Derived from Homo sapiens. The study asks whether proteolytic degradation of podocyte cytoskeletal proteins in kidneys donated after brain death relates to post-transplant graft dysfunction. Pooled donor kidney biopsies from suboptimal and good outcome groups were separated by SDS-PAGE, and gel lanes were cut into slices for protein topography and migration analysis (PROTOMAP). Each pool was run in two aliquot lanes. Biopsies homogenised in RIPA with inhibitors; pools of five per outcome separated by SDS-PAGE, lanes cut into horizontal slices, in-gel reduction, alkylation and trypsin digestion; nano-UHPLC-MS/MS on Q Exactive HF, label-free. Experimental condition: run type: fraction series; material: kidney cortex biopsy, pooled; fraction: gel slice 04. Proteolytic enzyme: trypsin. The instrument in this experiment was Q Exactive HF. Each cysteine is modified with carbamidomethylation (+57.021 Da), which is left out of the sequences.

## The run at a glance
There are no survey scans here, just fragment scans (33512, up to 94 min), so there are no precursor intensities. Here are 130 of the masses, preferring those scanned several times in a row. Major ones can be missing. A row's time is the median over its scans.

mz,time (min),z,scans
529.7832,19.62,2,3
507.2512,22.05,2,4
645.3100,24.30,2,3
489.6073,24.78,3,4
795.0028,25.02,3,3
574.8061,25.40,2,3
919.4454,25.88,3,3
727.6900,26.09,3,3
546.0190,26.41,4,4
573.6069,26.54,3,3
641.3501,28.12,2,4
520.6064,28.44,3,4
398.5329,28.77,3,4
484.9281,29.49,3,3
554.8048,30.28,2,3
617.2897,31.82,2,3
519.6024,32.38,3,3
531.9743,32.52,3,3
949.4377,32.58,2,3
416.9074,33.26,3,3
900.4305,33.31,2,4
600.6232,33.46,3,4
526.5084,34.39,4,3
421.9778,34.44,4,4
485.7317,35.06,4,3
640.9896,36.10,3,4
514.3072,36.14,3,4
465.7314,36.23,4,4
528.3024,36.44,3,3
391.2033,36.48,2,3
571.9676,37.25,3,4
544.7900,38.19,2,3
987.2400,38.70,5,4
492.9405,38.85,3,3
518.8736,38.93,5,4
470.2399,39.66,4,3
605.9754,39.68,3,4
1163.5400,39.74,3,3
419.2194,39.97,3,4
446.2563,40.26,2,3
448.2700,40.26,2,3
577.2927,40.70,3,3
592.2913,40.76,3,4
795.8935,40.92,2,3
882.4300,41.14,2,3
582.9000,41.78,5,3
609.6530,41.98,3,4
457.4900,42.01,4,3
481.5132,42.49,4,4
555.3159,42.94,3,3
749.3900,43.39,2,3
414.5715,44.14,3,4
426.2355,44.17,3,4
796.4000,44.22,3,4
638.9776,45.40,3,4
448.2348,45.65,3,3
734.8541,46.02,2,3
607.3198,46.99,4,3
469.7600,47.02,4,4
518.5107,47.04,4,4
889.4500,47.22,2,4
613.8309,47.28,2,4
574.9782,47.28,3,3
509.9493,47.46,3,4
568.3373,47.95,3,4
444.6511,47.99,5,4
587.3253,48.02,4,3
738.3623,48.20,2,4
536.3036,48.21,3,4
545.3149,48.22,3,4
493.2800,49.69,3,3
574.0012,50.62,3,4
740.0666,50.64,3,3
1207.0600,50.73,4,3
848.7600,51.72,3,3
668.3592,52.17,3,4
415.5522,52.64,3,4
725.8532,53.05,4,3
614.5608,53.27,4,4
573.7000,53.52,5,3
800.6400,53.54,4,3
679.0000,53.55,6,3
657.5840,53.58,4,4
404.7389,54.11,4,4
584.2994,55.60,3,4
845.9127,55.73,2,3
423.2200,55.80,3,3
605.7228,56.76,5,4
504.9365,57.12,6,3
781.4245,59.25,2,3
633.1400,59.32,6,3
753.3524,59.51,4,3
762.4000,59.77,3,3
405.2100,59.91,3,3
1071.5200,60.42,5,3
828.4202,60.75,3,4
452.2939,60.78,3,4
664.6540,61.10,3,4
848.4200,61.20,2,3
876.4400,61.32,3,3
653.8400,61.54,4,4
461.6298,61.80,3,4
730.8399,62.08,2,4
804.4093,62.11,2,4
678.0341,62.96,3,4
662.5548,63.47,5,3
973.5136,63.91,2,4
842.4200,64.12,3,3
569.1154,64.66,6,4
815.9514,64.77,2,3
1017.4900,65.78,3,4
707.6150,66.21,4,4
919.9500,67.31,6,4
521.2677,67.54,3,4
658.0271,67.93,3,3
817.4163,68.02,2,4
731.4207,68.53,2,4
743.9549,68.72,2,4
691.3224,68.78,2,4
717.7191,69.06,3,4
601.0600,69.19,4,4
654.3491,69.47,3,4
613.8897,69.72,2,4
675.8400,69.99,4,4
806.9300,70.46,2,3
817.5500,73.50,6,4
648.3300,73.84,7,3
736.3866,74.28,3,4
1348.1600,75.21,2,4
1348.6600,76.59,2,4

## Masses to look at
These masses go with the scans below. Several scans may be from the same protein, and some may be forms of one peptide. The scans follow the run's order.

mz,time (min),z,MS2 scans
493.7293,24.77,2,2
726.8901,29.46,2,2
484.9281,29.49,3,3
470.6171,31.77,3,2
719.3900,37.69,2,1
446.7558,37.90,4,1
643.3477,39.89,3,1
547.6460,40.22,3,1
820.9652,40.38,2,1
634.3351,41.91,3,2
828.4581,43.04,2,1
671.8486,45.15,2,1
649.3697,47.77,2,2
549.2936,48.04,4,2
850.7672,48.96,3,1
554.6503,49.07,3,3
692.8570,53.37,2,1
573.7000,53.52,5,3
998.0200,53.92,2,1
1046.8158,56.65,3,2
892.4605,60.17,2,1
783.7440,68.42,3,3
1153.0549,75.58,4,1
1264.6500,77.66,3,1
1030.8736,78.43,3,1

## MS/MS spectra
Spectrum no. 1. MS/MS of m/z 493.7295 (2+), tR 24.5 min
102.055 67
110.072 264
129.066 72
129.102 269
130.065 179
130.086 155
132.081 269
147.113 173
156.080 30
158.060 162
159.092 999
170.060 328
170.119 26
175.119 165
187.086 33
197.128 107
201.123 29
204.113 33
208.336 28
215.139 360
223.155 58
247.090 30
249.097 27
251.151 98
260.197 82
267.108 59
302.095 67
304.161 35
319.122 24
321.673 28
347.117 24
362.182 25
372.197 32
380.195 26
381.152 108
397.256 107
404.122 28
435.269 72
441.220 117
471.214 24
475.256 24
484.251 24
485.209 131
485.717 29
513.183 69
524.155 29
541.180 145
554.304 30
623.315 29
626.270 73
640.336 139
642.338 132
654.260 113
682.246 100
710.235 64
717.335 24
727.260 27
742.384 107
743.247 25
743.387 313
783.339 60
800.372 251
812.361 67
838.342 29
Candidate sequences:
1. WCNEHLK	0.99
Source protein: Filamin-B (FLNB, O75369) (or a close relative)
Fragment matches: imm. W at 159.092; y1-H2O at 129.102; imm. H at 110.072; y6 at 800.372; y1 at 147.113; y1-NH3 at 130.086; CNEH internal at 541.180; y5 at 640.336; NEH internal at 381.152; y3 at 397.256; y2 at 260.197; imm. E at 102.055; b5-NH3 at 710.235; y6-NH3 at 783.339; y5-NH3 at 623.315; CNE internal at 404.122; b5 at 727.260; EHL internal at 380.195; EHL-H2O internal at 362.182; a2 at 319.122; b2 at 347.117

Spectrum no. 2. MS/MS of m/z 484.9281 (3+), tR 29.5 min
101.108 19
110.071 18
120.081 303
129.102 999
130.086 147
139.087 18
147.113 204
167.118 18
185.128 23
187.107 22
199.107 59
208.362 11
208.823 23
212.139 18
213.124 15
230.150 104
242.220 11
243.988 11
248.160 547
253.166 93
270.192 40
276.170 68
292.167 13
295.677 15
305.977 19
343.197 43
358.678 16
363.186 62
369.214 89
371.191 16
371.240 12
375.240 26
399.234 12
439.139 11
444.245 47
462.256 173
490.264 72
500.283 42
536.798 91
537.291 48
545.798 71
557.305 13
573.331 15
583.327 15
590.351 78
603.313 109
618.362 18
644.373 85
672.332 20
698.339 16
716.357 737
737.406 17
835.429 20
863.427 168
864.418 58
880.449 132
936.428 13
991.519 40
Candidate sequences:
1. IRETTDFKVDTK	0.99
Source protein: Filamin-B (FLNB, O75369)
Fragment matches: y1-H2O at 129.102; b6 at 716.357; y2 at 248.160; imm. F at 120.081; y1 at 147.113; y4 at 462.256; b7 at 863.427; y1-NH3 at 130.086; b10(2+) at 603.313; y2-H2O at 230.150; b2-NH3 at 253.166; b9-H2O(2+) at 536.798; y6(2+) at 369.214; y5 at 590.351; DFKV internal at 490.264; b9(2+) at 545.798; FK internal at 276.170; y3 at 363.186; b9-NH3(2+) at 537.291; y4-H2O at 444.245; KVD internal at 343.197; b4 at 500.283; b8 at 991.519; b2 at 270.192; FKV internal at 375.240; a7 at 835.429; imm. K at 101.108; b6(2+) at 358.678; b6-H2O at 698.339; y5(2+) at 295.677; b5-H2O(2+) at 292.167; b3 at 399.234; a3 at 371.240

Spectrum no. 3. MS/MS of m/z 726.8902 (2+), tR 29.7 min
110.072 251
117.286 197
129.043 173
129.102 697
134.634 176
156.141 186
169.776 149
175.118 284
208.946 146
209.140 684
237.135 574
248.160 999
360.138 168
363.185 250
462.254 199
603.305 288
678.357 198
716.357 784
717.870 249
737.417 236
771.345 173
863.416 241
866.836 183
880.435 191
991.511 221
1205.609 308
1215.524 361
Same neutral mass as scan 2, in a different charge state and at about the same time. Shared peaks include scan 2's b6, b7, b8, b10(2+), y2, y3 and y4.
Candidate sequences:
1. IRETTDFKVDTK	0.90
Source protein: Filamin-B (FLNB, O75369)
Fragment matches: y2 at 248.160; b6 at 716.357; y1-H2O at 129.102; b10 at 1205.609; b10(2+) at 603.305; y3 at 363.185; parent-H2O(2+) at 717.870; b7 at 863.416; y6 at 737.417; b8 at 991.511; y4 at 462.254

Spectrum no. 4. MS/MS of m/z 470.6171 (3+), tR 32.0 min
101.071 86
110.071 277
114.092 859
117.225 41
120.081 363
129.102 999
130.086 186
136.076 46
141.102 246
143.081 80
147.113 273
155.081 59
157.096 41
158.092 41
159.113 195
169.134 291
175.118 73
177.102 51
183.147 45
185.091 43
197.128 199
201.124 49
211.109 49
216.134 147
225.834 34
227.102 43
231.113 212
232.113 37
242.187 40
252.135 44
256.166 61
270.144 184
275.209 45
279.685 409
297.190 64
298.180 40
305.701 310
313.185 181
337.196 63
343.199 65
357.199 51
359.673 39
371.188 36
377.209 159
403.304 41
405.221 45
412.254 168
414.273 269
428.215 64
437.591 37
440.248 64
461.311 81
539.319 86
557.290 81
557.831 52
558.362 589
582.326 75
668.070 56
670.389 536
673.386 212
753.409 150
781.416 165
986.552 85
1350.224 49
Candidate sequences:
1. VPVKDVVDPSKVK	0.98
Source protein: Filamin-B (FLNB, O75369)
Fragment matches: y1-H2O at 129.102; y5 at 558.362; y5(2+) at 279.685; a2 at 169.134; y1 at 147.113; y6 at 673.386; b2 at 197.128; y1-NH3 at 130.086; PSK internal at 313.185; PSKV internal at 412.254; b5 at 539.319; y9 at 986.552; y4 at 461.311; VKD internal at 343.199; PVKD internal at 440.248; DPSK internal at 428.215; y6(2+) at 337.196; y10(2+) at 557.831

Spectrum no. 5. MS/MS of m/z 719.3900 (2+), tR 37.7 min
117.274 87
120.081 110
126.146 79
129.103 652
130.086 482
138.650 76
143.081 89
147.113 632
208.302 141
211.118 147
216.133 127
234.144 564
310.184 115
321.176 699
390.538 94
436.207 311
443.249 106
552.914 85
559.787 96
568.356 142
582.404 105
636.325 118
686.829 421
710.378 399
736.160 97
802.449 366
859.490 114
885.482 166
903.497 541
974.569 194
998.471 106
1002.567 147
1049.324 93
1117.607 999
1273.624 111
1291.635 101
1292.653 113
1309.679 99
Candidate sequences:
1. ARVLQSFTVDSSK	0.99
Source protein: Filamin-B (FLNB, O75369)
Fragment matches: b10 at 1117.607; y3 at 321.176; y1-H2O at 129.103; y1 at 147.113; y2 at 234.144; b8 at 903.497; y1-NH3 at 130.086; parent-H2O(2+) at 710.378; b7 at 802.449; y4 at 436.207; a9 at 974.569; b8-H2O at 885.482; b9 at 1002.567; b2-NH3 at 211.118; b5 at 568.356; y2-H2O at 216.133; y6 at 636.325; b3-NH3 at 310.184; imm. F at 120.081; b8-H2O(2+) at 443.249; y9 at 998.471

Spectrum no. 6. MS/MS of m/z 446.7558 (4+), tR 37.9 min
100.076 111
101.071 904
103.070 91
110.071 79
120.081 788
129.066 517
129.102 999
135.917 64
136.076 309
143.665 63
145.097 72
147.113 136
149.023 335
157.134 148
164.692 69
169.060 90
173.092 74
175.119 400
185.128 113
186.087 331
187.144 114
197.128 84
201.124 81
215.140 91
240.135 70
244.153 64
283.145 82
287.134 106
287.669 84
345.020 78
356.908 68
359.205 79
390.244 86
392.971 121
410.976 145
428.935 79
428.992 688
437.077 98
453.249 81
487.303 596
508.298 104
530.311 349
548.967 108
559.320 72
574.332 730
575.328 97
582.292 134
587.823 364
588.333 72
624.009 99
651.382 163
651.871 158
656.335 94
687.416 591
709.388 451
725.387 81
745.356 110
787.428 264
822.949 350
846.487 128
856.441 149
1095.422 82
Candidate sequences:
1. GAGGQGKLDVTILSPSRK	0.90
Source protein: Filamin-B (FLNB, O75369)
Fragment matches: y1-H2O at 129.102; a2 at 101.071; y5 at 574.332; y4 at 487.303; y6 at 687.416; b2 at 129.066; b3 at 186.087; y1 at 147.113; y3 at 390.244; y5(2+) at 287.669; y4(2+) at 244.153

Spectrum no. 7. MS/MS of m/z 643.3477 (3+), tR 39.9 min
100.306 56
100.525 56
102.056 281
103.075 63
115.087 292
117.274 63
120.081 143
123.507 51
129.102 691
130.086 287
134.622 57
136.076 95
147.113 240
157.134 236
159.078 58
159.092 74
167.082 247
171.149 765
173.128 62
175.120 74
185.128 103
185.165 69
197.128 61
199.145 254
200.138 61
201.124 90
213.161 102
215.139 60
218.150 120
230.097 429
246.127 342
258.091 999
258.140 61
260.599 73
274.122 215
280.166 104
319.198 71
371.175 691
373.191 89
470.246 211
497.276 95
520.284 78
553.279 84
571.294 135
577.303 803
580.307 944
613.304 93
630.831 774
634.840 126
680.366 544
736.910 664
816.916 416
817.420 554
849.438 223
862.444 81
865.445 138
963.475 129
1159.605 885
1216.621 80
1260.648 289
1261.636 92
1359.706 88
Candidate sequences:
1. VVPCLVTPVTGRENSTAK	0.99
Source protein: Filamin-B (FLNB, O75369)
Fragment matches: PC internal at 258.091; y11(2+) at 580.307; y11 at 1159.605; y16(3+) at 577.303; y12(2+) at 630.831; a2 at 171.149; PCL internal at 371.175; y1-H2O at 129.102; y14(2+) at 736.910; y15(2+)+i at 817.420; y13(2+) at 680.366; PC-CO internal at 230.097; y15(2+) at 816.916; CL-CO internal at 246.127; y12 at 1260.648; y1-NH3 at 130.086; imm. E at 102.056; b2 at 199.145; y1 at 147.113; CL internal at 274.122; VPCL internal at 470.246; y16(2+) at 865.445; y11-H2O(2+) at 571.294; y9 at 963.475; y2 at 218.150; LV internal at 213.161; y2-NH3 at 201.124; CLV internal at 373.191; y8 at 862.444; y3 at 319.198; LV-CO internal at 185.165; y2-H2O at 200.138; VP internal at 197.128; TG internal at 159.078

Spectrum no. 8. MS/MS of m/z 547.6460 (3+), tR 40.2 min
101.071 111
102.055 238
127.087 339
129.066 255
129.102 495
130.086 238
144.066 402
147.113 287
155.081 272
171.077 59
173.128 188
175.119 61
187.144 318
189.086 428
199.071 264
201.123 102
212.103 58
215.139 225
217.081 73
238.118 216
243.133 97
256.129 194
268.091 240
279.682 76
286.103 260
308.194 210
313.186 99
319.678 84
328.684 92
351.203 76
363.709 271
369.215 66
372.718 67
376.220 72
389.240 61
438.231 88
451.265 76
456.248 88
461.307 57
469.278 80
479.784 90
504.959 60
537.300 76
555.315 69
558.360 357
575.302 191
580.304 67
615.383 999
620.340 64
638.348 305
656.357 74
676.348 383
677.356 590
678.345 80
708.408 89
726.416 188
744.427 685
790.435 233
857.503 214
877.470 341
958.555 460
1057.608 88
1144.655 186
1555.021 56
Candidate sequences:
1. AGPGTLSVTIEGPSKVK	0.99
Source protein: Filamin-B (FLNB, O75369)
Fragment matches: y6 at 615.383; y7 at 744.427; y1-H2O at 129.102; y9 at 958.555; y5 at 558.360; y1 at 147.113; y7-H2O(2+) at 363.709; b2 at 129.066; y1-NH3 at 130.086; imm. E at 102.055; PGT-H2O internal at 238.118; y8 at 857.503; y6(2+) at 308.194; PGT internal at 256.129; y7-H2O at 726.416; y11 at 1144.655; a2 at 101.071; PSK internal at 313.186; y9(2+) at 479.784; y14(2+) at 708.408; PGTLS internal at 456.248; y5(2+) at 279.682; PGTLSV internal at 555.315; y7(2+) at 372.718; PGTL internal at 369.215; y15(3+) at 504.959; GPG internal at 212.103; y4 at 461.307

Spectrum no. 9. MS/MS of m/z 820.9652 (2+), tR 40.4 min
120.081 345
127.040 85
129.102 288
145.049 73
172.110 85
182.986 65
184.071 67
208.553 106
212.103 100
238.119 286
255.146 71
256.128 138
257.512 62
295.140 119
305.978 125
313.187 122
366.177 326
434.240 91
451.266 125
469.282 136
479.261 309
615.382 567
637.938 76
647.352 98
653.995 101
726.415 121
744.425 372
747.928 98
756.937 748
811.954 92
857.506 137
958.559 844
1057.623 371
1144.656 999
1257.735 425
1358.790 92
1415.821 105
Same neutral mass as scan 8, at another charge and at about the same time. The peaks in common include scan 8's y6, y7, y8, y9 and y11.
Candidate sequences:
1. AGPGTLSVTIEGPSKVK	0.99
Source protein: Filamin-B (FLNB, O75369)
Fragment matches: y11 at 1144.656; y9 at 958.559; y15(2+) at 756.937; y6 at 615.382; y12 at 1257.735; y7 at 744.425; y10 at 1057.623; b5-H2O at 366.177; b6-H2O at 479.261; y1-H2O at 129.102; PGT-H2O internal at 238.119; PGT internal at 256.128; y8 at 857.506; PSK internal at 313.187; y7-H2O at 726.415; y14 at 1415.821; GPG internal at 212.103; y15-H2O(2+) at 747.928; y13 at 1358.790; parent-H2O(2+) at 811.954

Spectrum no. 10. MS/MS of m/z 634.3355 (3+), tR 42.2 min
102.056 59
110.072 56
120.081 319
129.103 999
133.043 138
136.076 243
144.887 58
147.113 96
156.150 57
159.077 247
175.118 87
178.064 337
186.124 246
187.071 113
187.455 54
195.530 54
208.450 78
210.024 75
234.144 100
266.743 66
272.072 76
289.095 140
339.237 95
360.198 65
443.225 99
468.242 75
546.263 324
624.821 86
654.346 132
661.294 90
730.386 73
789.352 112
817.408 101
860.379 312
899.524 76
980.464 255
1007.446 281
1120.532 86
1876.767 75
Candidate sequences:
1. DAGKAPLKIFAQDGEGQR	0.99
Source protein: Filamin-B (FLNB, O75369)
Fragment matches: y5 at 546.263; imm. F at 120.081; y8 at 860.379; y9 at 1007.446; a2 at 159.077; b2 at 187.071; y7 at 789.352; b5 at 443.225; PLK internal at 339.237; y6 at 661.294; y1 at 175.118; y10 at 1120.532; y11(2+) at 624.821; y3 at 360.198; imm. E at 102.056

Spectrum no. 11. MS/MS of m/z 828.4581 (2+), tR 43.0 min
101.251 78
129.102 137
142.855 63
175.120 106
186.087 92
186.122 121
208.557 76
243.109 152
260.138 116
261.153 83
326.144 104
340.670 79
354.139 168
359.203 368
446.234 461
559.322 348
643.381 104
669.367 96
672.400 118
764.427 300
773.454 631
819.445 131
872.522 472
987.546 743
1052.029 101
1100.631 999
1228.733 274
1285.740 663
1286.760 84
Compared with scan 6, the neutral mass is about 128.09 Da lighter. The peaks in common include scan 6's b3. Moved by the same mass: that scan's y4 to 359.203 (y3 here), y5 to 446.234 (y4 here), y6 to 559.322 (y5 here).
Candidate sequences:
1. GAGGQGKLDVTILSPSR	0.99
Source protein: Filamin-B (FLNB, O75369)
Fragment matches: y10 at 1100.631; y9 at 987.546; y12 at 1285.740; y7 at 773.454; y8 at 872.522; y4 at 446.234; y3 at 359.203; y5 at 559.322; y15(2+) at 764.427; y11 at 1228.733; b5-NH3 at 354.139; b4 at 243.109; parent-H2O(2+) at 819.445; GK internal at 186.122; y6 at 672.400; y1 at 175.120; y12(2+) at 643.381; b8 at 669.367; b3 at 186.087

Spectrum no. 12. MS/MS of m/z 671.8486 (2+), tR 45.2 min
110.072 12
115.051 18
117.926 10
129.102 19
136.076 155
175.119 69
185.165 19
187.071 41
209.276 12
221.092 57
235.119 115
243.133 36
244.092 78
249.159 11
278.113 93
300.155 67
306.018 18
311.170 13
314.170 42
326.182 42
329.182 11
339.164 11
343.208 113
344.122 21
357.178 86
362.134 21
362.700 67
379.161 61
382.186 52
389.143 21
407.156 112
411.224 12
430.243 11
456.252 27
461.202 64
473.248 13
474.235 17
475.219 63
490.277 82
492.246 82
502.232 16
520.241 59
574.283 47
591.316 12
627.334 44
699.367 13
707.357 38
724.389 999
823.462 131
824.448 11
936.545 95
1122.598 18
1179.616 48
Candidate sequences:
1. YGGELVPHFPAR	0.99
Source protein: Filamin-B (FLNB, O75369)
Fragment matches: y6 at 724.389; imm. Y at 136.076; y7 at 823.462; PH internal at 235.119; y3 at 343.208; b4 at 407.156; y8 at 936.545; b3 at 278.113; GGEL internal at 357.178; a5 at 492.246; y4 at 490.277; GGE internal at 244.092; y1 at 175.119; y6(2+) at 362.700; GEL internal at 300.155; a4 at 379.161; b5 at 520.241; b2 at 221.092; PHF internal at 382.186; y11 at 1179.616; y5 at 627.334; y3-NH3 at 326.182; GE internal at 187.071; y6-NH3 at 707.357; EL internal at 243.133; b4-H2O at 389.143; GG internal at 115.051; y10 at 1122.598; b5-H2O at 502.232; y4-NH3 at 473.248; imm. H at 110.072

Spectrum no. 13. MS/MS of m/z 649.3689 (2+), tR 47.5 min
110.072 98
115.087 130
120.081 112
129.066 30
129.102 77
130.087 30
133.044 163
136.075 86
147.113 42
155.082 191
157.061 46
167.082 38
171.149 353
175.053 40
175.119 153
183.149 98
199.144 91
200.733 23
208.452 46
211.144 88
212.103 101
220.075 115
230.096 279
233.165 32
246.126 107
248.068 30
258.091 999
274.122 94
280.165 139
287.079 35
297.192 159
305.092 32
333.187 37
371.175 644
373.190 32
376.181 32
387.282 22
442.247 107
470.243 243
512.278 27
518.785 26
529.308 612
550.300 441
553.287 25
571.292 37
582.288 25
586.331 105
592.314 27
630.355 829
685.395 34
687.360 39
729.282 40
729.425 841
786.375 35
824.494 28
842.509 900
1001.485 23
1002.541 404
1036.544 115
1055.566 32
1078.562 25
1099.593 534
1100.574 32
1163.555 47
Compared with scan 7, this peptide measures about 630.30 Da lighter. Recurring here: scan 7's b2. Shifted by that mass, divided by the ion's charge: scan 7's y11 to 529.308 (y5 here), y12 to 630.355 (y6 here), y16(2+) to 550.300 (y10(2+) here).
Candidate sequences:
1. VVPCLVTPVTGR	0.99
Source protein: Filamin-B (FLNB, O75369)
Fragment matches: PC internal at 258.091; y8 at 842.509; y7 at 729.425; y6 at 630.355; PCL internal at 371.175; y5 at 529.308; y10 at 1099.593; y10(2+) at 550.300; y9 at 1002.541; a2 at 171.149; PC-CO internal at 230.096; VPCL internal at 470.243; imm. C(cam) at 133.044; y1 at 175.119; CL-CO internal at 246.126; CL internal at 274.122; b2 at 199.144; PCLVT internal at 571.292; y3 at 333.187; CLV internal at 373.190; y8-H2O at 824.494; y5-NH3 at 512.278

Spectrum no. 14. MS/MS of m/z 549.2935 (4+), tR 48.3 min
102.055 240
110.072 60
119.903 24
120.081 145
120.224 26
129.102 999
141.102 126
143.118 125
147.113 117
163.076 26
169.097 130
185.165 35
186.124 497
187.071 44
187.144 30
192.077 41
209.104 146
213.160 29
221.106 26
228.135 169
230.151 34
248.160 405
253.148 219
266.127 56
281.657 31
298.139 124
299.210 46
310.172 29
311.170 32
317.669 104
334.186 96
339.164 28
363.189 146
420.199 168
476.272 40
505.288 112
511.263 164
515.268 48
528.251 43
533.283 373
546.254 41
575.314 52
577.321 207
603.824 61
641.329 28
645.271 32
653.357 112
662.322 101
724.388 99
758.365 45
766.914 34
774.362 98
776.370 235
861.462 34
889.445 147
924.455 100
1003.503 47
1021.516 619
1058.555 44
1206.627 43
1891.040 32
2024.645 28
Candidate sequences:
1. AHGPGLEGGLVGKPAEFTIDTK	0.99
Source protein: Filamin-B (FLNB, O75369)
Fragment matches: y1-H2O at 129.102; y9 at 1021.516; GK internal at 186.124; y2 at 248.160; b6 at 533.283; imm. E at 102.055; b9 at 776.370; y5 at 577.321; GGL internal at 228.135; b5 at 420.199; y9(2+) at 511.263; b10 at 889.445; b2 at 209.104; y3 at 363.189; imm. F at 120.081; PA internal at 169.097; PA-CO internal at 141.102; PAE internal at 298.139; y1 at 147.113; a6 at 505.288; y12(2+) at 653.357; b7 at 662.322; y6 at 724.388; y11(2+) at 603.824; imm. H at 110.072; b3 at 266.127; y10(2+) at 575.314; b6-H2O at 515.268; y9-H2O at 1003.503; b9-H2O at 758.365; EG internal at 187.071; y11 at 1206.627; PAEFT internal at 546.254; y4 at 476.272; LV-CO internal at 185.165; a10 at 861.462; y2-H2O at 230.151; y15(2+) at 766.914; LV internal at 213.160

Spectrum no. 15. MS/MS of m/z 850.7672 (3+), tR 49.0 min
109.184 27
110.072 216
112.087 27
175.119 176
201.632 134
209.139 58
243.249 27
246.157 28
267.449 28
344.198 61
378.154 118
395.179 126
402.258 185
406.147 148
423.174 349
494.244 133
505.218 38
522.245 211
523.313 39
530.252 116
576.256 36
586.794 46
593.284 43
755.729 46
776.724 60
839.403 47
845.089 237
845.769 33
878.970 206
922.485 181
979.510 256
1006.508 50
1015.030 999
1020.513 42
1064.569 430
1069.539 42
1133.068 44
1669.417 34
Candidate sequences:
1. NGNHVANSPVSIMVVQSEIGDARR	0.90
Source protein: Filamin-B (FLNB, O75369)
Fragment matches: y19(2+) at 1015.030; y20(2+) at 1064.569; b4 at 423.174; y18(2+) at 979.510; parent-NH3(3+) at 845.089; imm. H at 110.072; b5 at 522.245; y16(2+) at 878.970; y3 at 402.258; y17(2+) at 922.485; y1 at 175.119; b4-NH3 at 406.147; y3(2+) at 201.632; a5 at 494.244; a4 at 395.179; b11-H2O(2+) at 530.252; y6(2+) at 344.198; y19-NH3(2+) at 1006.508; y21(3+) at 755.729; b12-H2O(2+) at 586.794; b6 at 593.284; b5-NH3 at 505.218; b6-NH3 at 576.256; imm. R-NH3 at 112.087

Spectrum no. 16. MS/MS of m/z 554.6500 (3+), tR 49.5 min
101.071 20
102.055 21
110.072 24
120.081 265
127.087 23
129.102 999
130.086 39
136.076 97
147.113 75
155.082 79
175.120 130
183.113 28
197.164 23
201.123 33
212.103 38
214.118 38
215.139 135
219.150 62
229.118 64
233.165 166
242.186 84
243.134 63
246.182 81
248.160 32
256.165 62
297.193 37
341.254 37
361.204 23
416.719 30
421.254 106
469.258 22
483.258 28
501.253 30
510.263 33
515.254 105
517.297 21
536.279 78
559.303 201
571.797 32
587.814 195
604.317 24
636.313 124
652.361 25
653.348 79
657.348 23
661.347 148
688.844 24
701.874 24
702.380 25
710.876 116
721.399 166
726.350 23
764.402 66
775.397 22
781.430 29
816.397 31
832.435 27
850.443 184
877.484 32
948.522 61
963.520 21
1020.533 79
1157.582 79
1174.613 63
Candidate sequences:
1. IKVFGPGIEGKDVFR	0.99
Source protein: Filamin-B (FLNB, O75369)
Fragment matches: imm. F at 120.081; y10(2+) at 559.303; y11(2+) at 587.814; y7 at 850.443; y6 at 721.399; y12(2+) at 661.347; IE-CO internal at 215.139; y1 at 175.120; y13(2+) at 710.876; y3 at 421.254; b2 at 242.186; GP internal at 155.082; y11-NH3 at 1157.582; y9 at 1020.533; y4 at 536.279; IE internal at 243.134; y11 at 1174.613; GPG internal at 212.103; b3 at 341.254; y7-H2O(2+) at 416.719; y7-H2O at 832.435; y13-H2O(2+)+i at 702.380; y13-H2O(2+) at 701.874; GP-CO internal at 127.087; y6(2+) at 361.204; imm. E at 102.055; y8 at 963.520

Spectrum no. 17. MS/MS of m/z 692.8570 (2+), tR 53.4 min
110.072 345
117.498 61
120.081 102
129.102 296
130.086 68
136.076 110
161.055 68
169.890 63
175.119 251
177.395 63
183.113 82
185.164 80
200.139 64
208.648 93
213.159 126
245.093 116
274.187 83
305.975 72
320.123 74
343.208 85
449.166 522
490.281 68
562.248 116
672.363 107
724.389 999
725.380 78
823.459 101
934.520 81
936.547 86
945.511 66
Compared with scan 12, this peptide measures about 42.02 Da heavier. Shared peaks include scan 12's y1, y3, y4, y6, y7 and y8. Shifted by that mass: that scan's b3 to 320.123, b4 to 449.166, b5 to 562.248.
Candidate sequences:
1. [Acetyl]-YGGELVPHFPAR	0.90
Source protein: Filamin-B (FLNB, O75369)
Fragment matches: y6 at 724.389; b4 at 449.166; imm. H at 110.072; y1 at 175.119; LV internal at 213.159; b5 at 562.248; b2-H2O at 245.093; imm. Y at 136.076; imm. F at 120.081; y7 at 823.459; y8 at 936.547; y3 at 343.208; LV-CO internal at 185.164; b3 at 320.123; y4 at 490.281

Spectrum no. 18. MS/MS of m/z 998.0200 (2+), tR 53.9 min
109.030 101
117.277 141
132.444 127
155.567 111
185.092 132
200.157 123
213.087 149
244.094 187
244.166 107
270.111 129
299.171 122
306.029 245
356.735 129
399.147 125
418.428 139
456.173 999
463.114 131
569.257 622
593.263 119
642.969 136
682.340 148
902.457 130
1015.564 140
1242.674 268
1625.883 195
Candidate sequences:
1. [Delta:H(2)C(2)]-DAGEGLLAVQITDQEGKPK	0.90
Source protein: Filamin-B (FLNB, O75369)
Fragment matches: b5 at 456.173; b6 at 569.257; y11 at 1242.674; DQ internal at 244.094; b2 at 213.087; b7 at 682.340; a2 at 185.092; y8 at 902.457; b3 at 270.111; b4 at 399.147; AVQ internal at 299.171; y2 at 244.166

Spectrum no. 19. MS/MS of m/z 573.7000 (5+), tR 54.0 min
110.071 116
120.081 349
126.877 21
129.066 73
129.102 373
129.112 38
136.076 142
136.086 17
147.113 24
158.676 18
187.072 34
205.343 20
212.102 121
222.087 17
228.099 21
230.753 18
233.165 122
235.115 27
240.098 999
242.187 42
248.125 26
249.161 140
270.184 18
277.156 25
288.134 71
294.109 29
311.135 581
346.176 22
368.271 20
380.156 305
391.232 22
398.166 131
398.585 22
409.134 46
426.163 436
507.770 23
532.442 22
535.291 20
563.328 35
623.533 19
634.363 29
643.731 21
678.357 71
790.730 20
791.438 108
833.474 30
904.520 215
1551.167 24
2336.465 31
Candidate sequences:
1. FIPHEN[Deamidated]GVHTIDVKFNGSHVVGSPFK at M+1	0.20
2. FIPHENGVHTIDVKFNGSHVVGSPFK at M+2	0.20
3. FIPHENGVHTIDVKFN[Deamidated]GSHVVGSPFK at M+1	0.15
Source protein: Filamin-B (FLNB, O75369), if the peptide is right
Fragment matches for the leading candidate: y1-H2O at 129.102; imm. F at 120.081; a2 at 233.165; imm. H at 110.071; y6 at 634.363; y2-NH3 at 277.156; y1 at 147.113; y10(2+) at 507.770; y3 at 391.232; y5 at 535.291

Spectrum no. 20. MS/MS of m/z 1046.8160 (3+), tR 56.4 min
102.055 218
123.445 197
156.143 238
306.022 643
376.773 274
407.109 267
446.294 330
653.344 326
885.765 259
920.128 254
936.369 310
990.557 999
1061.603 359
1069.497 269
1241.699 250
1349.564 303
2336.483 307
Candidate sequences:
1. MDCQETPEGYKVMYTPM[Oxidation]APGNYLISVK	0.55
Source protein: Filamin-B (FLNB, O75369), if the peptide is right
Fragment matches: y9 at 990.557; y10 at 1061.603; y4 at 446.294; y12(2+) at 653.344; b3 at 407.109; imm. E at 102.055

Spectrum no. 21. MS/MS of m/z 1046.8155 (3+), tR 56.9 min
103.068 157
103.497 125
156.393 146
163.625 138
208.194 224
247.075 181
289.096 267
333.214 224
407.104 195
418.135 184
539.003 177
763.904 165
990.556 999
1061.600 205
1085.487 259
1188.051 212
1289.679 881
Candidate sequences:
1. MDCQETPEGYKVM[Oxidation]YTPMAPGNYLISVK	0.60
Source protein: Filamin-B (FLNB, O75369), if the peptide is right
Fragment matches: y9 at 990.556; y12 at 1289.679; CQ internal at 289.096; y3 at 333.214; y10 at 1061.600; b3 at 407.104; CQE internal at 418.135; b2 at 247.075

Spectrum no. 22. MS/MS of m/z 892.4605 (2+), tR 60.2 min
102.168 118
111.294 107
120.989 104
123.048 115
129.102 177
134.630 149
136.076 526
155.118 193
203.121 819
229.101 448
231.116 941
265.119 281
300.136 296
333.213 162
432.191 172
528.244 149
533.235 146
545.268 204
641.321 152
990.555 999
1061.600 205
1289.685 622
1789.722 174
Candidate sequences:
1. VMYTPMAPGNYLISVK	0.90
Source protein: Filamin-B (FLNB, O75369)
Fragment matches: y9 at 990.555; b2 at 231.116; a2 at 203.121; y12 at 1289.685; imm. Y at 136.076; PM internal at 229.101; PMA internal at 300.136; YT internal at 265.119; y10 at 1061.600; y1-H2O at 129.102; PGNY internal at 432.191; y3 at 333.213

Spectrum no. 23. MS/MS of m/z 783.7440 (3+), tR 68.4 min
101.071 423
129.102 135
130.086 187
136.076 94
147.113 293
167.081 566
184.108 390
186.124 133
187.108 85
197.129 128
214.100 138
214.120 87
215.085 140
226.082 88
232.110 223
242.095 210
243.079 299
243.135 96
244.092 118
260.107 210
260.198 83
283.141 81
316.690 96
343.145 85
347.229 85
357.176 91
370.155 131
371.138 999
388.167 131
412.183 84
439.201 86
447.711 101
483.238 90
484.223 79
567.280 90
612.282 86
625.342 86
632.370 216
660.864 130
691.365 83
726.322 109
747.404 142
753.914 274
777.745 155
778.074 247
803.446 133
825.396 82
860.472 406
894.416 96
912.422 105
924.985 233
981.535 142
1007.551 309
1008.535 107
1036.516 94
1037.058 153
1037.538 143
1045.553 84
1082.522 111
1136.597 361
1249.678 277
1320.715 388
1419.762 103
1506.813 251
Candidate sequences:
1. QMQLENVSVALEFLDRESIK	0.99
Source protein: Filamin-B (FLNB, O75369) (or a close relative)
Fragment matches: b3-NH3 at 371.138; a1 at 101.071; y7 at 860.472; y11 at 1320.715; y9 at 1136.597; y8 at 1007.551; b2-NH3 at 243.079; y1 at 147.113; y10 at 1249.678; y13(2+) at 753.914; y13 at 1506.813; parent-NH3(3+) at 778.074; y16(2+) at 924.985; a2 at 232.110; y5 at 632.370; b2-H2O at 242.095; b2 at 260.107; y1-NH3 at 130.086; parent-H2O(3+) at 777.745; y18-NH3(2+) at 1037.058; y6 at 747.404; y17(2+) at 981.535; y1-H2O at 129.102; NV-CO internal at 186.124; y14(2+) at 803.446; b3-H2O at 370.155; b3 at 388.167; y11(2+) at 660.864; EN internal at 244.092; b10-H2O at 1082.522; b6-H2O at 726.322; b8-H2O at 912.422; y12 at 1419.762; y5(2+) at 316.690; LE internal at 243.135; b18-H2O(2+) at 1036.516; LEN internal at 357.176; b4-H2O at 483.238; EN-H2O internal at 226.082; NV internal at 214.120; y10(2+) at 625.342; b5-H2O at 612.282; VS internal at 187.108; y3 at 347.229; y18(2+) at 1045.553; y2 at 260.198; b7-H2O at 825.396; b4-NH3 at 484.223

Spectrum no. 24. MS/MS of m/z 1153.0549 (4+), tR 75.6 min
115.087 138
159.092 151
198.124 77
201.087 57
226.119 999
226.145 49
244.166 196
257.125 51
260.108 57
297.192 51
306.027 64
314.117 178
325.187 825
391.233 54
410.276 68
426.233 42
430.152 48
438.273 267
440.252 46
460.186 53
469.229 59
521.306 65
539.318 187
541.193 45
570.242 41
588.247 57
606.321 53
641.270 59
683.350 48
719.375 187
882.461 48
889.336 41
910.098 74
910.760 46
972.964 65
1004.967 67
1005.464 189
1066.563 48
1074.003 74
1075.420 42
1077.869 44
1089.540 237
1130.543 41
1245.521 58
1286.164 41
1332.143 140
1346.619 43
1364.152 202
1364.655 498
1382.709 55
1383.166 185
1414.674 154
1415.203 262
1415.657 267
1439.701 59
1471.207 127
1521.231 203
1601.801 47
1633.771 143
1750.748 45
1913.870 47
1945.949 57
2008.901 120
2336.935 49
Candidate sequences:
1. EAMQQADDWLGVPQVITPEEIIHPDVDEHSVM[Oxidation]TYLSQFPK	0.90
Source protein: Filamin-B (FLNB, O75369)
Fragment matches: VPQ internal at 325.187; y23(2+)+i at 1364.655; PQVI internal at 438.273; y23(2+) at 1364.152; y2 at 244.166; PEEIIH internal at 719.375; PQVIT internal at 539.318; b3-H2O at 314.117; y24(2+) at 1414.674; imm. W at 159.092; y23-CH4SO(2+) at 1332.143; y25(2+) at 1471.207; y17 at 2008.901; y17(2+) at 1004.967; y17-CH4SO(2+) at 972.964; b6-H2O at 641.270; PEEI internal at 469.229; b11 at 1245.521; b2 at 201.087; b5 at 588.247; y3 at 391.233; y5 at 606.321; b4 at 460.186; y7 at 882.461; b9 at 1075.420; y9 at 1130.543; b5-H2O at 570.242; b8 at 889.336

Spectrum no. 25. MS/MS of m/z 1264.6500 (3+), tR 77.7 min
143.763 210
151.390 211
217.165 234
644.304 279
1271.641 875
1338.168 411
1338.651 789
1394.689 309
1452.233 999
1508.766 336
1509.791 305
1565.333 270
Candidate sequences:
1. LGSAADFLLDISETDLSSLTASIKAPSGRDEPCLLK at M+1	0.60
Source protein: Filamin-B (FLNB, O75369), if the peptide is right
Fragment matches: y27(2+) at 1452.233; y11 at 1271.641; y25(2+) at 1338.168; y28(2+) at 1508.766; b7-H2O at 644.304; y29(2+) at 1565.333

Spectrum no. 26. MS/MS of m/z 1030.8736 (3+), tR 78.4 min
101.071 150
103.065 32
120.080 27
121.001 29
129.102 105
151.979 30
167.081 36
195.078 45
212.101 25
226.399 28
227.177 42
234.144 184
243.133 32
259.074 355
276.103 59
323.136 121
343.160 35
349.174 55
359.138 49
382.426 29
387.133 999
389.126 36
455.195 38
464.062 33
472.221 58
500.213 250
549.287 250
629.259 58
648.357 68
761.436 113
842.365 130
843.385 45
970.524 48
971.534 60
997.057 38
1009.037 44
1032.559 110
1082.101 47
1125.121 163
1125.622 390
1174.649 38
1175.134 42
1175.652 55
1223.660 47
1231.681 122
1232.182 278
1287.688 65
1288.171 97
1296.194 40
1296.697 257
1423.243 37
Candidate sequences:
1. [Gln->pyro-Glu]-QM[Oxidation]QLENVSVALEFLDRESIKLVSIDSK	0.90
Source protein: Filamin-B (FLNB, O75369) (or a close relative)
Fragment matches: b3 at 387.133; y20(2+)+i at 1125.622; b2 at 259.074; y22(2+)+i at 1232.182; b4 at 500.213; y5 at 549.287; y2 at 234.144; y20(2+) at 1125.121; imm. Q at 101.071; b7 at 842.365; y22(2+) at 1231.681; b3-CH4SO at 323.136; y7 at 761.436; y1-H2O at 129.102; y6 at 648.357; y23-NH3(2+) at 1287.688; M[Oxidation]Q internal at 276.103; b5 at 629.259; a4 at 472.221; y3 at 349.174; a3 at 359.138; b2-CH4SO at 195.078; y23(2+) at 1296.194; y21(2+) at 1174.649; ENV internal at 343.160; LE internal at 243.133; imm. F at 120.080

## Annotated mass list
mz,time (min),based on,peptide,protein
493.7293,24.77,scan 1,WCNEHLK,FLNB (or a close relative)
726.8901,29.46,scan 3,IRETTDFKVDTK,FLNB
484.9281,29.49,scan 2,IRETTDFKVDTK,FLNB
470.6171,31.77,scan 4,VPVKDVVDPSKVK,FLNB
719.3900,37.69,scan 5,ARVLQSFTVDSSK,FLNB
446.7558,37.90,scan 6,GAGGQGKLDVTILSPSRK,FLNB
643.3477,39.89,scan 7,VVPCLVTPVTGRENSTAK,FLNB
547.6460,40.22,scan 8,AGPGTLSVTIEGPSKVK,FLNB
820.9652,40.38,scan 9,AGPGTLSVTIEGPSKVK,FLNB
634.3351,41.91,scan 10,DAGKAPLKIFAQDGEGQR,FLNB
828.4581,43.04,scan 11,GAGGQGKLDVTILSPSR,FLNB
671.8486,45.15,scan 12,YGGELVPHFPAR,FLNB
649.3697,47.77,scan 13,VVPCLVTPVTGR,FLNB
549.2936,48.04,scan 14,AHGPGLEGGLVGKPAEFTIDTK,FLNB
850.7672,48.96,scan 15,NGNHVANSPVSIMVVQSEIGDARR,FLNB
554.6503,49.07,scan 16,IKVFGPGIEGKDVFR,FLNB
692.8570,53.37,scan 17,[Acetyl]-YGGELVPHFPAR,FLNB
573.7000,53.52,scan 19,FIPHEN[Deamidated]GVHTIDVKFNGSHVVGSPFK at M+1 (only a guess),"FLNB, if the peptide is right"
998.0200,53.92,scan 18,[Delta:H(2)C(2)]-DAGEGLLAVQITDQEGKPK,FLNB
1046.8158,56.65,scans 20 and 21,MDCQETPEGYKVM[Oxidation]YTPMAPGNYLISVK (uncertain),"FLNB, if the peptide is right"
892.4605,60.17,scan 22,VMYTPMAPGNYLISVK,FLNB
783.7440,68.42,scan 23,QMQLENVSVALEFLDRESIK,FLNB (or a close relative)
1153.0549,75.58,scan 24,EAMQQADDWLGVPQVITPEEIIHPDVDEHSVM[Oxidation]TYLSQFPK,FLNB
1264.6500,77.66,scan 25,LGSAADFLLDISETDLSSLTASIKAPSGRDEPCLLK at M+1 (uncertain),"FLNB, if the peptide is right"
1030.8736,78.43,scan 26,[Gln->pyro-Glu]-QM[Oxidation]QLENVSVALEFLDRESIKLVSIDSK,FLNB (or a close relative)

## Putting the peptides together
- Scans 1, 2, 3, 4, 5, 6, 7, 8, 9, 10, 11, 12, 13, 14, 15, 16, 17, 18, 22, 23, 24 and 26: 19 peptides of Filamin-B (FLNB, O75369). These scans cover residues 25-31, 74-100, 200-239, 469-480, 674-691, 970-1005, 1045-1066, 1208-1219, 1231-1245, 1413-1425, 1437-1449, 1546-1564, 1981-2004, 2412-2428 and 2440-2455 of its 2602 residues. 3 of the peptides could also come from a close relative. Scans 19, 20, 21 and 25 may belong here too.